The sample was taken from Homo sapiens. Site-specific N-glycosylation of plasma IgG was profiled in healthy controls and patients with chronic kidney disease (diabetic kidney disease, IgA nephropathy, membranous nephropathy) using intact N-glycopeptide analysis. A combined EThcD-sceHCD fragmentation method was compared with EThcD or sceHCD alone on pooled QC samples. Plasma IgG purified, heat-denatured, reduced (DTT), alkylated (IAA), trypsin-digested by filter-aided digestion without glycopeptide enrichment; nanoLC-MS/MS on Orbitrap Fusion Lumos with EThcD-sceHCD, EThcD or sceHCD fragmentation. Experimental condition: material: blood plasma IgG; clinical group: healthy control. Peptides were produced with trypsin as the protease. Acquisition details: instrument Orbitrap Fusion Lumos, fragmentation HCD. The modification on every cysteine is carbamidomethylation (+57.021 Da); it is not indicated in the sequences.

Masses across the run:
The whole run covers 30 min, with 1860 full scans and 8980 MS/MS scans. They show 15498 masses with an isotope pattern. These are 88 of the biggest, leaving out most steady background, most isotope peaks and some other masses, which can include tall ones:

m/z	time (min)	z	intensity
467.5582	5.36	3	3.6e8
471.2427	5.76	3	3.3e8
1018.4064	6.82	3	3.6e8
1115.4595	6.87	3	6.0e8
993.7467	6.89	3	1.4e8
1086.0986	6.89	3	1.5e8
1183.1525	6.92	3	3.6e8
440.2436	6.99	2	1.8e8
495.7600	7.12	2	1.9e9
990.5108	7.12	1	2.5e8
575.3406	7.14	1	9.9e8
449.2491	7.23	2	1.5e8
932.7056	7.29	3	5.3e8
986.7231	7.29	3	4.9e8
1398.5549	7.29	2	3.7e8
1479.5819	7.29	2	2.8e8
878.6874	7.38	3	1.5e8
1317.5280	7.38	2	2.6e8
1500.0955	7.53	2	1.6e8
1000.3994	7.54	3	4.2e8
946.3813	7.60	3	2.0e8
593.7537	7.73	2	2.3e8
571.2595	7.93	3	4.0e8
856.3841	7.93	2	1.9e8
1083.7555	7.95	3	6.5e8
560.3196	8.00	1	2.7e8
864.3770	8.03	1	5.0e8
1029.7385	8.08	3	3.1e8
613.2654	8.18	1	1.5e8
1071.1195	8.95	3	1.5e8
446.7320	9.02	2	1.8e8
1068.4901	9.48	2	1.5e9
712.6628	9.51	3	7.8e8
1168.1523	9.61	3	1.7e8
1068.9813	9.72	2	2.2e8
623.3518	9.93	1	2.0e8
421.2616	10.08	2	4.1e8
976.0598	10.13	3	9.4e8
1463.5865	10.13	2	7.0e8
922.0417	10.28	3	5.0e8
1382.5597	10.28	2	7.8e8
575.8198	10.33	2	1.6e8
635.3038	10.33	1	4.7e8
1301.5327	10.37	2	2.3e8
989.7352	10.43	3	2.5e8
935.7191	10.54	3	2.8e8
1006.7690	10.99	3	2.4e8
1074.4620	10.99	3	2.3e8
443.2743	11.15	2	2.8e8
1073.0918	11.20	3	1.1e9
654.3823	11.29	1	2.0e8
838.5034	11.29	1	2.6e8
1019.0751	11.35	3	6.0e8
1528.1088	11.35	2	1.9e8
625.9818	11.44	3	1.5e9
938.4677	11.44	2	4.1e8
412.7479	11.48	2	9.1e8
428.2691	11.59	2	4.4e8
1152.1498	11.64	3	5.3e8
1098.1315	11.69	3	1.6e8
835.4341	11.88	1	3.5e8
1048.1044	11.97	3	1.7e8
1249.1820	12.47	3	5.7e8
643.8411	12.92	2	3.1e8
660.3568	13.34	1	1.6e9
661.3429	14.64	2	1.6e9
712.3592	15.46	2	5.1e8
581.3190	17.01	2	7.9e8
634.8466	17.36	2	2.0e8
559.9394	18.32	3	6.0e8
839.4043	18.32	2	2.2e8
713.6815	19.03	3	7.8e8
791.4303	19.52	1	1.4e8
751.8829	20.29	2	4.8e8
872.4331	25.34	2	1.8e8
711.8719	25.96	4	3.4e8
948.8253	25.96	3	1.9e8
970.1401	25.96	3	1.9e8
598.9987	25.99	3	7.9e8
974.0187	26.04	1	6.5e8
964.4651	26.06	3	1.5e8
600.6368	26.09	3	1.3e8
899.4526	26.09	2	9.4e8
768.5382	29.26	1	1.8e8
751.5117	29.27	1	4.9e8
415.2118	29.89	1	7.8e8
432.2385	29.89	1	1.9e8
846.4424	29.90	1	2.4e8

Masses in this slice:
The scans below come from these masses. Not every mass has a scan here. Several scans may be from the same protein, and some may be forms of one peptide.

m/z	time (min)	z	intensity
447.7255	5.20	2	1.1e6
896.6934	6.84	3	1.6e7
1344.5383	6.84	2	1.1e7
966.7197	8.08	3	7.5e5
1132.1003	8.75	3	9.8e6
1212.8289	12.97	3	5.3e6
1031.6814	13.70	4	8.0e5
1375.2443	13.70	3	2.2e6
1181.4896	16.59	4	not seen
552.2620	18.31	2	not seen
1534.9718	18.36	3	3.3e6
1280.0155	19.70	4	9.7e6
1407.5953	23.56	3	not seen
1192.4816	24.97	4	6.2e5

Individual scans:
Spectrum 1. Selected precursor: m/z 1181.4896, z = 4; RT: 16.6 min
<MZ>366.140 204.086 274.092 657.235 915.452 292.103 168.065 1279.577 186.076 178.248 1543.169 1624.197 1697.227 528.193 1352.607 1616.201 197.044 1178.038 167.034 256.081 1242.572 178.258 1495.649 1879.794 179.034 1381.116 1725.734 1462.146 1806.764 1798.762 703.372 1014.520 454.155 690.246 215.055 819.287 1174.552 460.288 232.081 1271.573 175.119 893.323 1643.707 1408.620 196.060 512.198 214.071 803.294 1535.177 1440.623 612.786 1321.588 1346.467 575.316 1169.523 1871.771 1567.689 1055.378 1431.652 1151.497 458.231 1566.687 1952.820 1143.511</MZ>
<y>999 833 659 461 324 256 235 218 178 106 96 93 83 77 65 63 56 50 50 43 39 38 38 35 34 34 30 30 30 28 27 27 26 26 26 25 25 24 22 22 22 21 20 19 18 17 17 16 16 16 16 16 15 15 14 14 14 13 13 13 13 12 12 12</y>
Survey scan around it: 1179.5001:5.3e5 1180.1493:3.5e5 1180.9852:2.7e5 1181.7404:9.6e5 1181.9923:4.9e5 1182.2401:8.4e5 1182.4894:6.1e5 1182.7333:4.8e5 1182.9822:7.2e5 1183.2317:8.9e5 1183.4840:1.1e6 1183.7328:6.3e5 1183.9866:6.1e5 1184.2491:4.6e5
ID: GLTFQQNASSM[+15.9949]CVPDQDTAIR, glycosylated (about 2368 Da of glycan, composition uncertain), probability 90%
Peak identities: [(175.119, "y1"), (460.288, "y4"), (575.316, "y5"), (703.372, "y6"), (915.452, "y8"), (458.231, "y8 2+"), (1014.520, "y9"), (1174.552, "y10"), (1321.588, "y11"), (1408.620, "y12"), (1495.649, "y13"), (1566.687, "y14"), (1440.623, "b13"), (1431.652, "y13-CH4SO"), (168.065, "ox HexNAc-2H2O"), (186.076, "ox HexNAc-H2O"), (204.086, "ox HexNAc"), (274.092, "ox NeuAc-H2O"), (292.103, "ox NeuAc"), (366.140, "ox HexHexNAc"), (512.198, "ox HexHexNAcFuc"), (528.193, "ox Hex2HexNAc"), (657.235, "ox HexHexNAcNeuAc"), (1178.038, "Y0 2+"), (1279.577, "Y1 2+"), (1352.607, "Y1+Fuc 2+"), (1381.116, "Y2 2+"), (1462.146, "Y3 2+"), (1543.169, "Y4 2+"), (1624.197, "Y5 2+"), (1567.689, "y14 13C")]

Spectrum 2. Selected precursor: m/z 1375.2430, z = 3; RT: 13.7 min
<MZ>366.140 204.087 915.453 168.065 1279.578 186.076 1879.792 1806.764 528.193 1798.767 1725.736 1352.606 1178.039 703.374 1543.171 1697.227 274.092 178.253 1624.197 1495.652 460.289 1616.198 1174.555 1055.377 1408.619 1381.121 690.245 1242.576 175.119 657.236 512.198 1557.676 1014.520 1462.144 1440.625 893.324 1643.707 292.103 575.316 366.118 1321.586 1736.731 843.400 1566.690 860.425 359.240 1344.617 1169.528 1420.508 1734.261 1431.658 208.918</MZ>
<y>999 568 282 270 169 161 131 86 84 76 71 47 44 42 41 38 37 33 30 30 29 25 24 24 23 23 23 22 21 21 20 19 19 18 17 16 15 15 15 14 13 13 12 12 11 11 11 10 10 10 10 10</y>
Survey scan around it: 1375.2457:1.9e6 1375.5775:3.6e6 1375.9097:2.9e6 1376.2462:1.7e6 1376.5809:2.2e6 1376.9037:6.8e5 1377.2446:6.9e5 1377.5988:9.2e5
ID: GLTFQQNASSM[+15.9949]CVPDQDTAIR, glycosylated (about 1769 Da of glycan, composition uncertain), probability 90%
Peak identities: [(175.119, "y1"), (359.240, "y3"), (460.289, "y4"), (575.316, "y5"), (703.374, "y6"), (915.453, "y8"), (1014.520, "y9"), (1174.555, "y10"), (1321.586, "y11"), (1408.619, "y12"), (1495.652, "y13"), (1566.690, "y14"), (860.425, "b8"), (1440.625, "b13"), (1344.617, "y12-CH4SO"), (1431.658, "y13-CH4SO"), (843.400, "b8-NH3"), (168.065, "ox HexNAc-2H2O"), (186.076, "ox HexNAc-H2O"), (204.087, "ox HexNAc"), (366.140, "ox HexHexNAc"), (512.198, "ox HexHexNAcFuc"), (528.193, "ox Hex2HexNAc"), (1178.039, "Y0 2+"), (1279.578, "Y1 2+"), (1352.606, "Y1+Fuc 2+"), (1381.121, "Y2 2+"), (1462.144, "Y3 2+"), (1543.171, "Y4 2+"), (1624.197, "Y5 2+")]

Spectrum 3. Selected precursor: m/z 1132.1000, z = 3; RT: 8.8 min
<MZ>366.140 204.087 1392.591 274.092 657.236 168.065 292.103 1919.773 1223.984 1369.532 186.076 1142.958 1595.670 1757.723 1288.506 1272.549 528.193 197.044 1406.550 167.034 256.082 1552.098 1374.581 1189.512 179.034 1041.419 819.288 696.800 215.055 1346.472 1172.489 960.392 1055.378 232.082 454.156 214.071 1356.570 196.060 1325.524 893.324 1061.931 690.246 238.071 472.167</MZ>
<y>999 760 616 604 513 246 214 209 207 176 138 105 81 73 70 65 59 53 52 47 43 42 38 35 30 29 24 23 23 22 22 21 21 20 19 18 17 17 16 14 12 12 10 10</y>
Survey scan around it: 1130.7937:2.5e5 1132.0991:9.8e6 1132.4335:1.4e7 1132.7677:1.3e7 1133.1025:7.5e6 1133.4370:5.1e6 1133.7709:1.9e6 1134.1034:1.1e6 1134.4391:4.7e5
ID: unidentified

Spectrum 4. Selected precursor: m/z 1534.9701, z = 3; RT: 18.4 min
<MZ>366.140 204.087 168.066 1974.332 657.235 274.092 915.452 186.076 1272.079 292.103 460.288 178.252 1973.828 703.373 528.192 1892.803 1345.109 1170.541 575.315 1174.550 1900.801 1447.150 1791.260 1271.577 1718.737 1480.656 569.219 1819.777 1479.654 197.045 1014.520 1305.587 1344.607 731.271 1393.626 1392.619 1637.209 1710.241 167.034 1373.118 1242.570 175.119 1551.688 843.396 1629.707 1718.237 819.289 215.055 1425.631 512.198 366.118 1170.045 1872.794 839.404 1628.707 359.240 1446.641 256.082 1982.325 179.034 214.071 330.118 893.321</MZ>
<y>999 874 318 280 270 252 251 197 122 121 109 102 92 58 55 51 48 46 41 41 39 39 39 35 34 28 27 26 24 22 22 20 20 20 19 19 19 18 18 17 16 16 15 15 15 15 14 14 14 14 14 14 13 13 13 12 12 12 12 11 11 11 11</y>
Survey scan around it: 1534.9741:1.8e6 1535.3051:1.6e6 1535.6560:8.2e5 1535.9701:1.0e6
ID: GLTFQQN[+2262.8143]ASSMCVPDQDTAIR via the M+1 peak, probability 90%
Peak identities: [(175.119, "y1"), (359.240, "y3"), (460.288, "y4"), (575.315, "y5"), (703.373, "y6"), (915.452, "y8"), (1014.520, "y9"), (1174.550, "y10"), (1305.587, "y11"), (1392.619, "y12"), (1479.654, "y13"), (843.396, "b8-NH3"), (168.066, "ox HexNAc-2H2O"), (186.076, "ox HexNAc-H2O"), (204.087, "ox HexNAc"), (274.092, "ox NeuAc-H2O"), (292.103, "ox NeuAc"), (366.140, "ox HexHexNAc"), (512.198, "ox HexHexNAcFuc"), (528.192, "ox Hex2HexNAc"), (657.235, "ox HexHexNAcNeuAc"), (1170.045, "Y0 2+"), (1271.577, "Y1 2+"), (1344.607, "Y1+Fuc 2+"), (1373.118, "Y2 2+"), (1170.541, "Y0 2+ 13C"), (1272.079, "Y1 2+ 13C"), (1345.109, "Y1+Fuc 2+ 13C"), (1393.626, "y12 13C"), (1480.656, "y13 13C")]

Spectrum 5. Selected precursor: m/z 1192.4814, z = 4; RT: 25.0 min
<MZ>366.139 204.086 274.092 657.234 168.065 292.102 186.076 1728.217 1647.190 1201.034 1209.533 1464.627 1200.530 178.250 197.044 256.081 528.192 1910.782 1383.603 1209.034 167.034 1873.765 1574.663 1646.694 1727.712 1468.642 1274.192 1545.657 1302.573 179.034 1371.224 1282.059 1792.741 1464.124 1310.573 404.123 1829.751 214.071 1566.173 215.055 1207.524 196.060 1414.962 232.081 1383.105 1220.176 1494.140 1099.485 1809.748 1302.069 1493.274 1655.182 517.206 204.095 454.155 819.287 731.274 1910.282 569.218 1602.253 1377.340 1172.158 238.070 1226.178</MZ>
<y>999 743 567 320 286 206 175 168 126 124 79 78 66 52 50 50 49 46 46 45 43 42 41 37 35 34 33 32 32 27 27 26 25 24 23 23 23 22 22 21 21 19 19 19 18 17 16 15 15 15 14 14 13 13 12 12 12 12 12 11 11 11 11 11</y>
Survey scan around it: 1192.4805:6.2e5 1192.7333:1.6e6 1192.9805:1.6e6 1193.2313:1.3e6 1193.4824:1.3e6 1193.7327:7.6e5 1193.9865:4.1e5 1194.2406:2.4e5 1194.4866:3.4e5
ID: unknown

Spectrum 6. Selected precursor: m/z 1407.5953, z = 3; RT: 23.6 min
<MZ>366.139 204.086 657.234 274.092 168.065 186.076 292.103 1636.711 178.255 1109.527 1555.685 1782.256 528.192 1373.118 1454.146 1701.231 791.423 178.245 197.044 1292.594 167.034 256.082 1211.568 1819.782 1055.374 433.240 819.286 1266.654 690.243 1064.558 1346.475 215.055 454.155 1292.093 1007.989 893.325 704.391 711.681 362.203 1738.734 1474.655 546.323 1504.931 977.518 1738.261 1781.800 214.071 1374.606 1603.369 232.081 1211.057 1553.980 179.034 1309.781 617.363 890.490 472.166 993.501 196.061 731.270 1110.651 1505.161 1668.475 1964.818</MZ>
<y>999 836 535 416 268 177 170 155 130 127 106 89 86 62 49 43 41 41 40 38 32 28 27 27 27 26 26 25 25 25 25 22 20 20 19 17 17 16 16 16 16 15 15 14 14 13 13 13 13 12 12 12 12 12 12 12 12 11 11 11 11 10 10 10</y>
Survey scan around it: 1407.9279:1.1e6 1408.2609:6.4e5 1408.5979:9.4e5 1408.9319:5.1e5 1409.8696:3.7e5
ID: VIDFN[+2204.7724]CTTSSVSSALANTK via the M+1 peak, probability 90%
Peak identities: [(362.203, "y3"), (433.240, "y4"), (546.323, "y5"), (617.363, "y6"), (704.391, "y7"), (791.423, "y8"), (890.490, "y9"), (977.518, "y10"), (1064.558, "y11"), (1266.654, "y13"), (168.065, "ox HexNAc-2H2O"), (186.076, "ox HexNAc-H2O"), (204.086, "ox HexNAc"), (274.092, "ox NeuAc-H2O"), (292.103, "ox NeuAc"), (366.139, "ox HexHexNAc"), (528.192, "ox Hex2HexNAc"), (657.234, "ox HexHexNAcNeuAc"), (1007.989, "Y0 2+"), (1109.527, "Y1 2+"), (1211.057, "Y2 2+"), (1292.093, "Y3 2+"), (1373.118, "Y4 2+"), (1454.146, "Y5 2+"), (1211.568, "Y2 2+ 13C"), (1292.594, "Y3 2+ 13C")]

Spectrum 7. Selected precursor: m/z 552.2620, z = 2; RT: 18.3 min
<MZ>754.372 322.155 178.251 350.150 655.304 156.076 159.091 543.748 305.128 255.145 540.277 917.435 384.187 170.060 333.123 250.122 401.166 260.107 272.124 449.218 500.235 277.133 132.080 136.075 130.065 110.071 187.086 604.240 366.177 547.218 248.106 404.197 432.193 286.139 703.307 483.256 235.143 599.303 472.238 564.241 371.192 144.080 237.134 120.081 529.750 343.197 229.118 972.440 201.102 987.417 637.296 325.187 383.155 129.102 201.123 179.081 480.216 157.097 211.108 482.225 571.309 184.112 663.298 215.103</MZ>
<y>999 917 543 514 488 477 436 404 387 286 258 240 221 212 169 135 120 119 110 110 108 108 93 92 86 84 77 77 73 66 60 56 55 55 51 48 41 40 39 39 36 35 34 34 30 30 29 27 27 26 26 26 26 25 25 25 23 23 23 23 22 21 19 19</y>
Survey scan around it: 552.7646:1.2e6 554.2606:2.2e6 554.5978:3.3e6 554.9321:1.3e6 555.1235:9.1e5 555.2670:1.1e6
ID: WYVDGVEVH, probability 99%
Peak identities: [(156.076, "y1"), (255.145, "y2"), (384.187, "y3"), (483.256, "y4"), (540.277, "y5"), (655.304, "y6"), (754.372, "y7"), (917.435, "y8"), (350.150, "b2"), (449.218, "b3"), (564.241, "b4"), (237.134, "y2-H2O"), (366.177, "y3-H2O"), (637.296, "y6-H2O"), (322.155, "a2"), (543.748, "precursor-NH3 2+"), (129.102, "internal GV-CO"), (157.097, "internal GV"), (201.123, "internal VE-CO"), (211.108, "internal VE-H2O"), (215.103, "internal VD"), (229.118, "internal VE"), (272.124, "internal VDG"), (286.139, "internal GVE"), (371.192, "internal VDGV"), (401.166, "internal DGVE"), (110.071, "imm(H)"), (136.075, "imm(Y)"), (159.091, "imm(W)")]

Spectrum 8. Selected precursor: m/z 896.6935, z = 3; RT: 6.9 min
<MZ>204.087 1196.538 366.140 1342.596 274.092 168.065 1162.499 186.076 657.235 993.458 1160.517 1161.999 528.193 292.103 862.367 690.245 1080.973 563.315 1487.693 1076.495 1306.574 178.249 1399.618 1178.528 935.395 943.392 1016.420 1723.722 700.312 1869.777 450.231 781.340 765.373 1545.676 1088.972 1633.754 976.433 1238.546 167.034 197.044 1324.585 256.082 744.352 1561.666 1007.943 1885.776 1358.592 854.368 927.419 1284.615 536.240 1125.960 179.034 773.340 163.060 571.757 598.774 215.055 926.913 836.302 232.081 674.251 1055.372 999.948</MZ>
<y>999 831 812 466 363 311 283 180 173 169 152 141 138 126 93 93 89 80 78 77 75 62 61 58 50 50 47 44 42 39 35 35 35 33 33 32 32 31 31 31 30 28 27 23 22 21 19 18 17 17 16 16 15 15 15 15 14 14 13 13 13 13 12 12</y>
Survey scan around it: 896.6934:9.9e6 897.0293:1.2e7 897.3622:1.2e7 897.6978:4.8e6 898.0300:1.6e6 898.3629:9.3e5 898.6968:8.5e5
ID: N[+1694.6027]NSDISSTR, probability 90%
Peak identities: [(450.231, "y4"), (563.315, "y5"), (765.373, "y7"), (168.065, "ox HexNAc-2H2O"), (186.076, "ox HexNAc-H2O"), (204.087, "ox HexNAc"), (274.092, "ox NeuAc-H2O"), (292.103, "ox NeuAc"), (366.140, "ox HexHexNAc"), (528.193, "ox Hex2HexNAc"), (598.774, "Y1 2+"), (657.235, "ox HexHexNAcNeuAc"), (700.312, "Y2 2+"), (773.340, "Y2+Fuc 2+"), (781.340, "Y3 2+"), (862.367, "Y4 2+"), (943.392, "Y5 2+"), (993.458, "Y0"), (1196.538, "Y1"), (1342.596, "Y1+Fuc"), (1399.618, "Y2"), (1545.676, "Y2+Fuc"), (1561.666, "Y3"), (1723.722, "Y4"), (1885.776, "Y5")]

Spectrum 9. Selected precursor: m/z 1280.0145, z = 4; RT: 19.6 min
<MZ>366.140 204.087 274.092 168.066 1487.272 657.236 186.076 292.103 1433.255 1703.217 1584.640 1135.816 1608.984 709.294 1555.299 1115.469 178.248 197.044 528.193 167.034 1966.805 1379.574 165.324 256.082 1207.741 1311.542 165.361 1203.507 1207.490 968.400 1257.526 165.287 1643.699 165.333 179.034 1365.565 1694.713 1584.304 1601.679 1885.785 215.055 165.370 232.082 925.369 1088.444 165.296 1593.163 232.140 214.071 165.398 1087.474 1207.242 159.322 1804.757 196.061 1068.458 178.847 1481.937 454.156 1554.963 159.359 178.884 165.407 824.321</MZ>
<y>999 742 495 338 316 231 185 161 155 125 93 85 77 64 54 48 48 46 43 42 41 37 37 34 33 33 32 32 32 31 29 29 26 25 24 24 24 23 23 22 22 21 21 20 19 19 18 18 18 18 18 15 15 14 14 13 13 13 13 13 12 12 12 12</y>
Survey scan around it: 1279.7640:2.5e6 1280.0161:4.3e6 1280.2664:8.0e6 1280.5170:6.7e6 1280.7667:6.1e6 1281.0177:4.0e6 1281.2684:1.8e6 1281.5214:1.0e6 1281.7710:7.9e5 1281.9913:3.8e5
ID: GGNSNGALCHFPFLYNNHN[+1913.6770]YTDCTSEGR via the M+1 peak, probability 90%
Peak identities: [(232.140, "y2"), (709.294, "y6"), (824.321, "y7"), (925.369, "y8"), (968.400, "b10"), (1115.469, "b11"), (1257.526, "y20-H2O 2+"), (1087.474, "a11"), (168.066, "ox HexNAc-2H2O"), (186.076, "ox HexNAc-H2O"), (204.087, "ox HexNAc"), (274.092, "ox NeuAc-H2O"), (292.103, "ox NeuAc"), (366.140, "ox HexHexNAc"), (528.193, "ox Hex2HexNAc"), (657.236, "ox HexHexNAcNeuAc"), (1135.816, "Y1 3+"), (1203.507, "Y2 3+"), (1311.542, "Y4 3+"), (1365.565, "Y5 3+"), (1601.679, "Y0 2+"), (1703.217, "Y1 2+"), (1804.757, "Y2 2+"), (1885.785, "Y3 2+"), (1966.805, "Y4 2+")]

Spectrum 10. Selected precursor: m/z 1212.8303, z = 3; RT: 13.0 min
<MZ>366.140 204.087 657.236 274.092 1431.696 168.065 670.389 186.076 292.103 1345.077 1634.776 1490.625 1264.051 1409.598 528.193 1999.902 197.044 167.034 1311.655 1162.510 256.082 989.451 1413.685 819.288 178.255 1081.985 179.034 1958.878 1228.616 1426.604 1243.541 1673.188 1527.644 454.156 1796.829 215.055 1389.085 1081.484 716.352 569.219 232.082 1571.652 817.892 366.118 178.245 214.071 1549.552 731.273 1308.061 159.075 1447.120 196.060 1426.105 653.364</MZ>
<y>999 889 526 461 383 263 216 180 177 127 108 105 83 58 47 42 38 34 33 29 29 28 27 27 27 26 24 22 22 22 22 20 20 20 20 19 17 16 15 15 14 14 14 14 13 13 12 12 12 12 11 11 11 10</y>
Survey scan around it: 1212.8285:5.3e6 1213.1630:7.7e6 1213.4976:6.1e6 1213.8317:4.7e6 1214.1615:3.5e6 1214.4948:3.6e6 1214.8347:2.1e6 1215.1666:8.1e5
ID: none found

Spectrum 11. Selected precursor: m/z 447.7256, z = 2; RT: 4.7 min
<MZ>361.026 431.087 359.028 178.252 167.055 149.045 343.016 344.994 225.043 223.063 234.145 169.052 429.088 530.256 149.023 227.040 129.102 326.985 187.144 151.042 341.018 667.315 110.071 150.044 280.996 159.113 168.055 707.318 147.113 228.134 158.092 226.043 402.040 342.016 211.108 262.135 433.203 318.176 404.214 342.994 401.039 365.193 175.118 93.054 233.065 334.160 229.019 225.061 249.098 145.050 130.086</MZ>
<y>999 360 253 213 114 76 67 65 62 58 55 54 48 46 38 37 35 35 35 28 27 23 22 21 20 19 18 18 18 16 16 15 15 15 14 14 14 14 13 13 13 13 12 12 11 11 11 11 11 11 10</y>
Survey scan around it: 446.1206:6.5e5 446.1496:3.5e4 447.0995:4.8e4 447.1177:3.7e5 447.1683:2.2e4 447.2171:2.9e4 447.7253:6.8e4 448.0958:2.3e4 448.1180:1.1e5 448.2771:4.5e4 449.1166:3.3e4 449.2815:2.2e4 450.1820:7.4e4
ID: VQHPN[+0.9840]GNK, probability 80%
Peak identities: [(147.113, "y1"), (318.176, "y3"), (433.203, "y4"), (530.256, "y5"), (667.315, "y6"), (334.160, "y6 2+"), (228.134, "b2"), (365.193, "b3"), (129.102, "y1-H2O"), (130.086, "y1-NH3"), (211.108, "b2-NH3"), (110.071, "imm(H)")]

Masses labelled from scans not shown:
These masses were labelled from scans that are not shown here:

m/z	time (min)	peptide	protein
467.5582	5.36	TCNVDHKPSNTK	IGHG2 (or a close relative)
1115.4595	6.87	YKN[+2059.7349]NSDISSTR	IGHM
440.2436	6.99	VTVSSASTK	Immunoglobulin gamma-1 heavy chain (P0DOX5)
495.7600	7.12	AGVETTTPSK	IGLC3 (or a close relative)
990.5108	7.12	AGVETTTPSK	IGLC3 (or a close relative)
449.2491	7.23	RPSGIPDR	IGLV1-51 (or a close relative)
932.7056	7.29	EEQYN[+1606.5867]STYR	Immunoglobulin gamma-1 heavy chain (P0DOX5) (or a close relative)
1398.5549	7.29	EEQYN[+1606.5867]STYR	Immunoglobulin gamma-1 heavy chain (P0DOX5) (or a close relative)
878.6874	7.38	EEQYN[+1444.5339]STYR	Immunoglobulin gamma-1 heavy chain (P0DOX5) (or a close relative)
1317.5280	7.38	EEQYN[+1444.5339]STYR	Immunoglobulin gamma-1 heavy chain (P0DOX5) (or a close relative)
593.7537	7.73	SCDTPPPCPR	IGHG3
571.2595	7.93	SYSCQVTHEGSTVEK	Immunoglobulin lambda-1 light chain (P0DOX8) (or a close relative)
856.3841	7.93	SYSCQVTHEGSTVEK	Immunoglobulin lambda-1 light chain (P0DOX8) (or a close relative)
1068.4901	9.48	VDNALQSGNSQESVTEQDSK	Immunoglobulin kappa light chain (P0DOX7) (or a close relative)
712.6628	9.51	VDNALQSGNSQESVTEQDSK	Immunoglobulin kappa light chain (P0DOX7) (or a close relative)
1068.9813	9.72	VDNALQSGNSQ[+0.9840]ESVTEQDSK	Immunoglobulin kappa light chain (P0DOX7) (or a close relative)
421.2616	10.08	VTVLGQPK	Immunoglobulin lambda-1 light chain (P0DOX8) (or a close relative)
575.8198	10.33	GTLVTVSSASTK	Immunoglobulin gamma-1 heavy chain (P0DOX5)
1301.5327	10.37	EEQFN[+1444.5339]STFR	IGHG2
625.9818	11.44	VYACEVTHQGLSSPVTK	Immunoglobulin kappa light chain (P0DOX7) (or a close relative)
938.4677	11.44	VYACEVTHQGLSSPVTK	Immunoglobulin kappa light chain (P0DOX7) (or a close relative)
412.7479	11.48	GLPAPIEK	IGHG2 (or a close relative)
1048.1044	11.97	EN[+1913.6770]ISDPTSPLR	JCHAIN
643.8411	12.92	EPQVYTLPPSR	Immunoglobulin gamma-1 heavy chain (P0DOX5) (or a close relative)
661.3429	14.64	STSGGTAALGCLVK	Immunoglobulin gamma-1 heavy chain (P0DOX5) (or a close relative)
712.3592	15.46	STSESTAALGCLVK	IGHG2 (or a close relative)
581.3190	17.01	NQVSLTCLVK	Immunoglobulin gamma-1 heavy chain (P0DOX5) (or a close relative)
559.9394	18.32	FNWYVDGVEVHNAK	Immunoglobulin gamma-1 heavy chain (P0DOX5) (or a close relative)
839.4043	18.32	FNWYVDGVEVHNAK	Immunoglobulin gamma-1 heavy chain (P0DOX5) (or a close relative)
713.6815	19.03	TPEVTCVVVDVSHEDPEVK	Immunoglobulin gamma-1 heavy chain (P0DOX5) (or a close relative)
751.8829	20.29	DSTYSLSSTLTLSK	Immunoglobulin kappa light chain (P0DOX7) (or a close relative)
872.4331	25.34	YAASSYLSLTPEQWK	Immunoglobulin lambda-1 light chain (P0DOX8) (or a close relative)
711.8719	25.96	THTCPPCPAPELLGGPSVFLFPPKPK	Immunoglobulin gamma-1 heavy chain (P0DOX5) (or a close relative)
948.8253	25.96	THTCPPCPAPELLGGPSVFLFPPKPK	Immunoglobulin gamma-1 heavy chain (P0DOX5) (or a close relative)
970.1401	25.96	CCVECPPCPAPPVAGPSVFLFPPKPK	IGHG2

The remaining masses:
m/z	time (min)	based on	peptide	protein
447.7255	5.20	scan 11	VQHPN[+0.9840]GNK (uncertain)	IGHM (or a close relative), if the peptide is right
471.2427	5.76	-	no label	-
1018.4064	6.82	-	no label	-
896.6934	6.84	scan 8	N[+1694.6027]NSDISSTR	IGHM
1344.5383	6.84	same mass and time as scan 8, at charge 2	N[+1694.6027]NSDISSTR	IGHM
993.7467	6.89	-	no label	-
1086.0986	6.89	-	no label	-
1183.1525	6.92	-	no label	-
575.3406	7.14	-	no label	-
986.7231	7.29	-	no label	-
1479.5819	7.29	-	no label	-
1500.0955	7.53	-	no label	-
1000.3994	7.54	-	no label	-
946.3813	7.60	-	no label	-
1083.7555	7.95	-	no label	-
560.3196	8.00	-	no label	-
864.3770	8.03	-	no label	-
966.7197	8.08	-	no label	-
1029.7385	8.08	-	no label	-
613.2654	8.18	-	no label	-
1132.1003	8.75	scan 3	no label	-
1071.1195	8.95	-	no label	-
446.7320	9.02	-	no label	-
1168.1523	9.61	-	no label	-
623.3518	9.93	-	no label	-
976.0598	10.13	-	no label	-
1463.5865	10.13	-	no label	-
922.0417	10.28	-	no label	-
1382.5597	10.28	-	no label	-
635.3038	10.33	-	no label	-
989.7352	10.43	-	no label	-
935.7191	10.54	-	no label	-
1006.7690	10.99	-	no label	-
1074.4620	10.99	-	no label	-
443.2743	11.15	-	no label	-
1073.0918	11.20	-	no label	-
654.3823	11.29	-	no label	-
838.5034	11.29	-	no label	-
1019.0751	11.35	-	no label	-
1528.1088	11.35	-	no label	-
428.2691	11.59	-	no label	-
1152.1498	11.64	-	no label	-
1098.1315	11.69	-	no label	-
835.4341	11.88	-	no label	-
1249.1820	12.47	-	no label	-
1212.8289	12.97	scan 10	no label	-
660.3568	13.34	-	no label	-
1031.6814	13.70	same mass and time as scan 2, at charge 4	GLTFQQNASSM[+15.9949]CVPDQDTAIR carrying about 1769 Da of N-glycan of unsettled composition	IGHM (or a close relative)
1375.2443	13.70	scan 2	GLTFQQNASSM[+15.9949]CVPDQDTAIR with an N-glycan of about 1769 Da, composition not settled	IGHM (or a close relative)
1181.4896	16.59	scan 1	GLTFQQNASSM[+15.9949]CVPDQDTAIR plus an N-glycan near 2368 Da; its composition is open	IGHM (or a close relative)
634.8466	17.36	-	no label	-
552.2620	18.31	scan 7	WYVDGVEVH	Immunoglobulin gamma-1 heavy chain (P0DOX5) (or a close relative)
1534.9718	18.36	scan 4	GLTFQQN[+2262.8143]ASSMCVPDQDTAIR via the M+1 peak	IGHM (or a close relative)
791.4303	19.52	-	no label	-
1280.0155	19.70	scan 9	GGNSNGALCHFPFLYNNHN[+1913.6770]YTDCTSEGR via the M+1 peak	FN1
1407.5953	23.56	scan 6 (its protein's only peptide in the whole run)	VIDFN[+2204.7724]CTTSSVSSALANTK via the M+1 peak	HRG (rests on one peptide)
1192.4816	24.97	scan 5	no label	-
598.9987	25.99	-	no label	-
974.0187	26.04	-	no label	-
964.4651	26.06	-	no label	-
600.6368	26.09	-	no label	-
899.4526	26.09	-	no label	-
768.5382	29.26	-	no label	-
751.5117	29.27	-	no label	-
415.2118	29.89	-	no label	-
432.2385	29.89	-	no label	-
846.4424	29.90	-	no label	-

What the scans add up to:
- Scans 1, 2, 4 and 8: 2 peptides of Immunoglobulin heavy constant mu (IGHM, P01871). These scans cover residues 46-54 and 203-223 of its 474 residues. 1 of the peptides could also come from a close relative. Scan 11 may belong here too.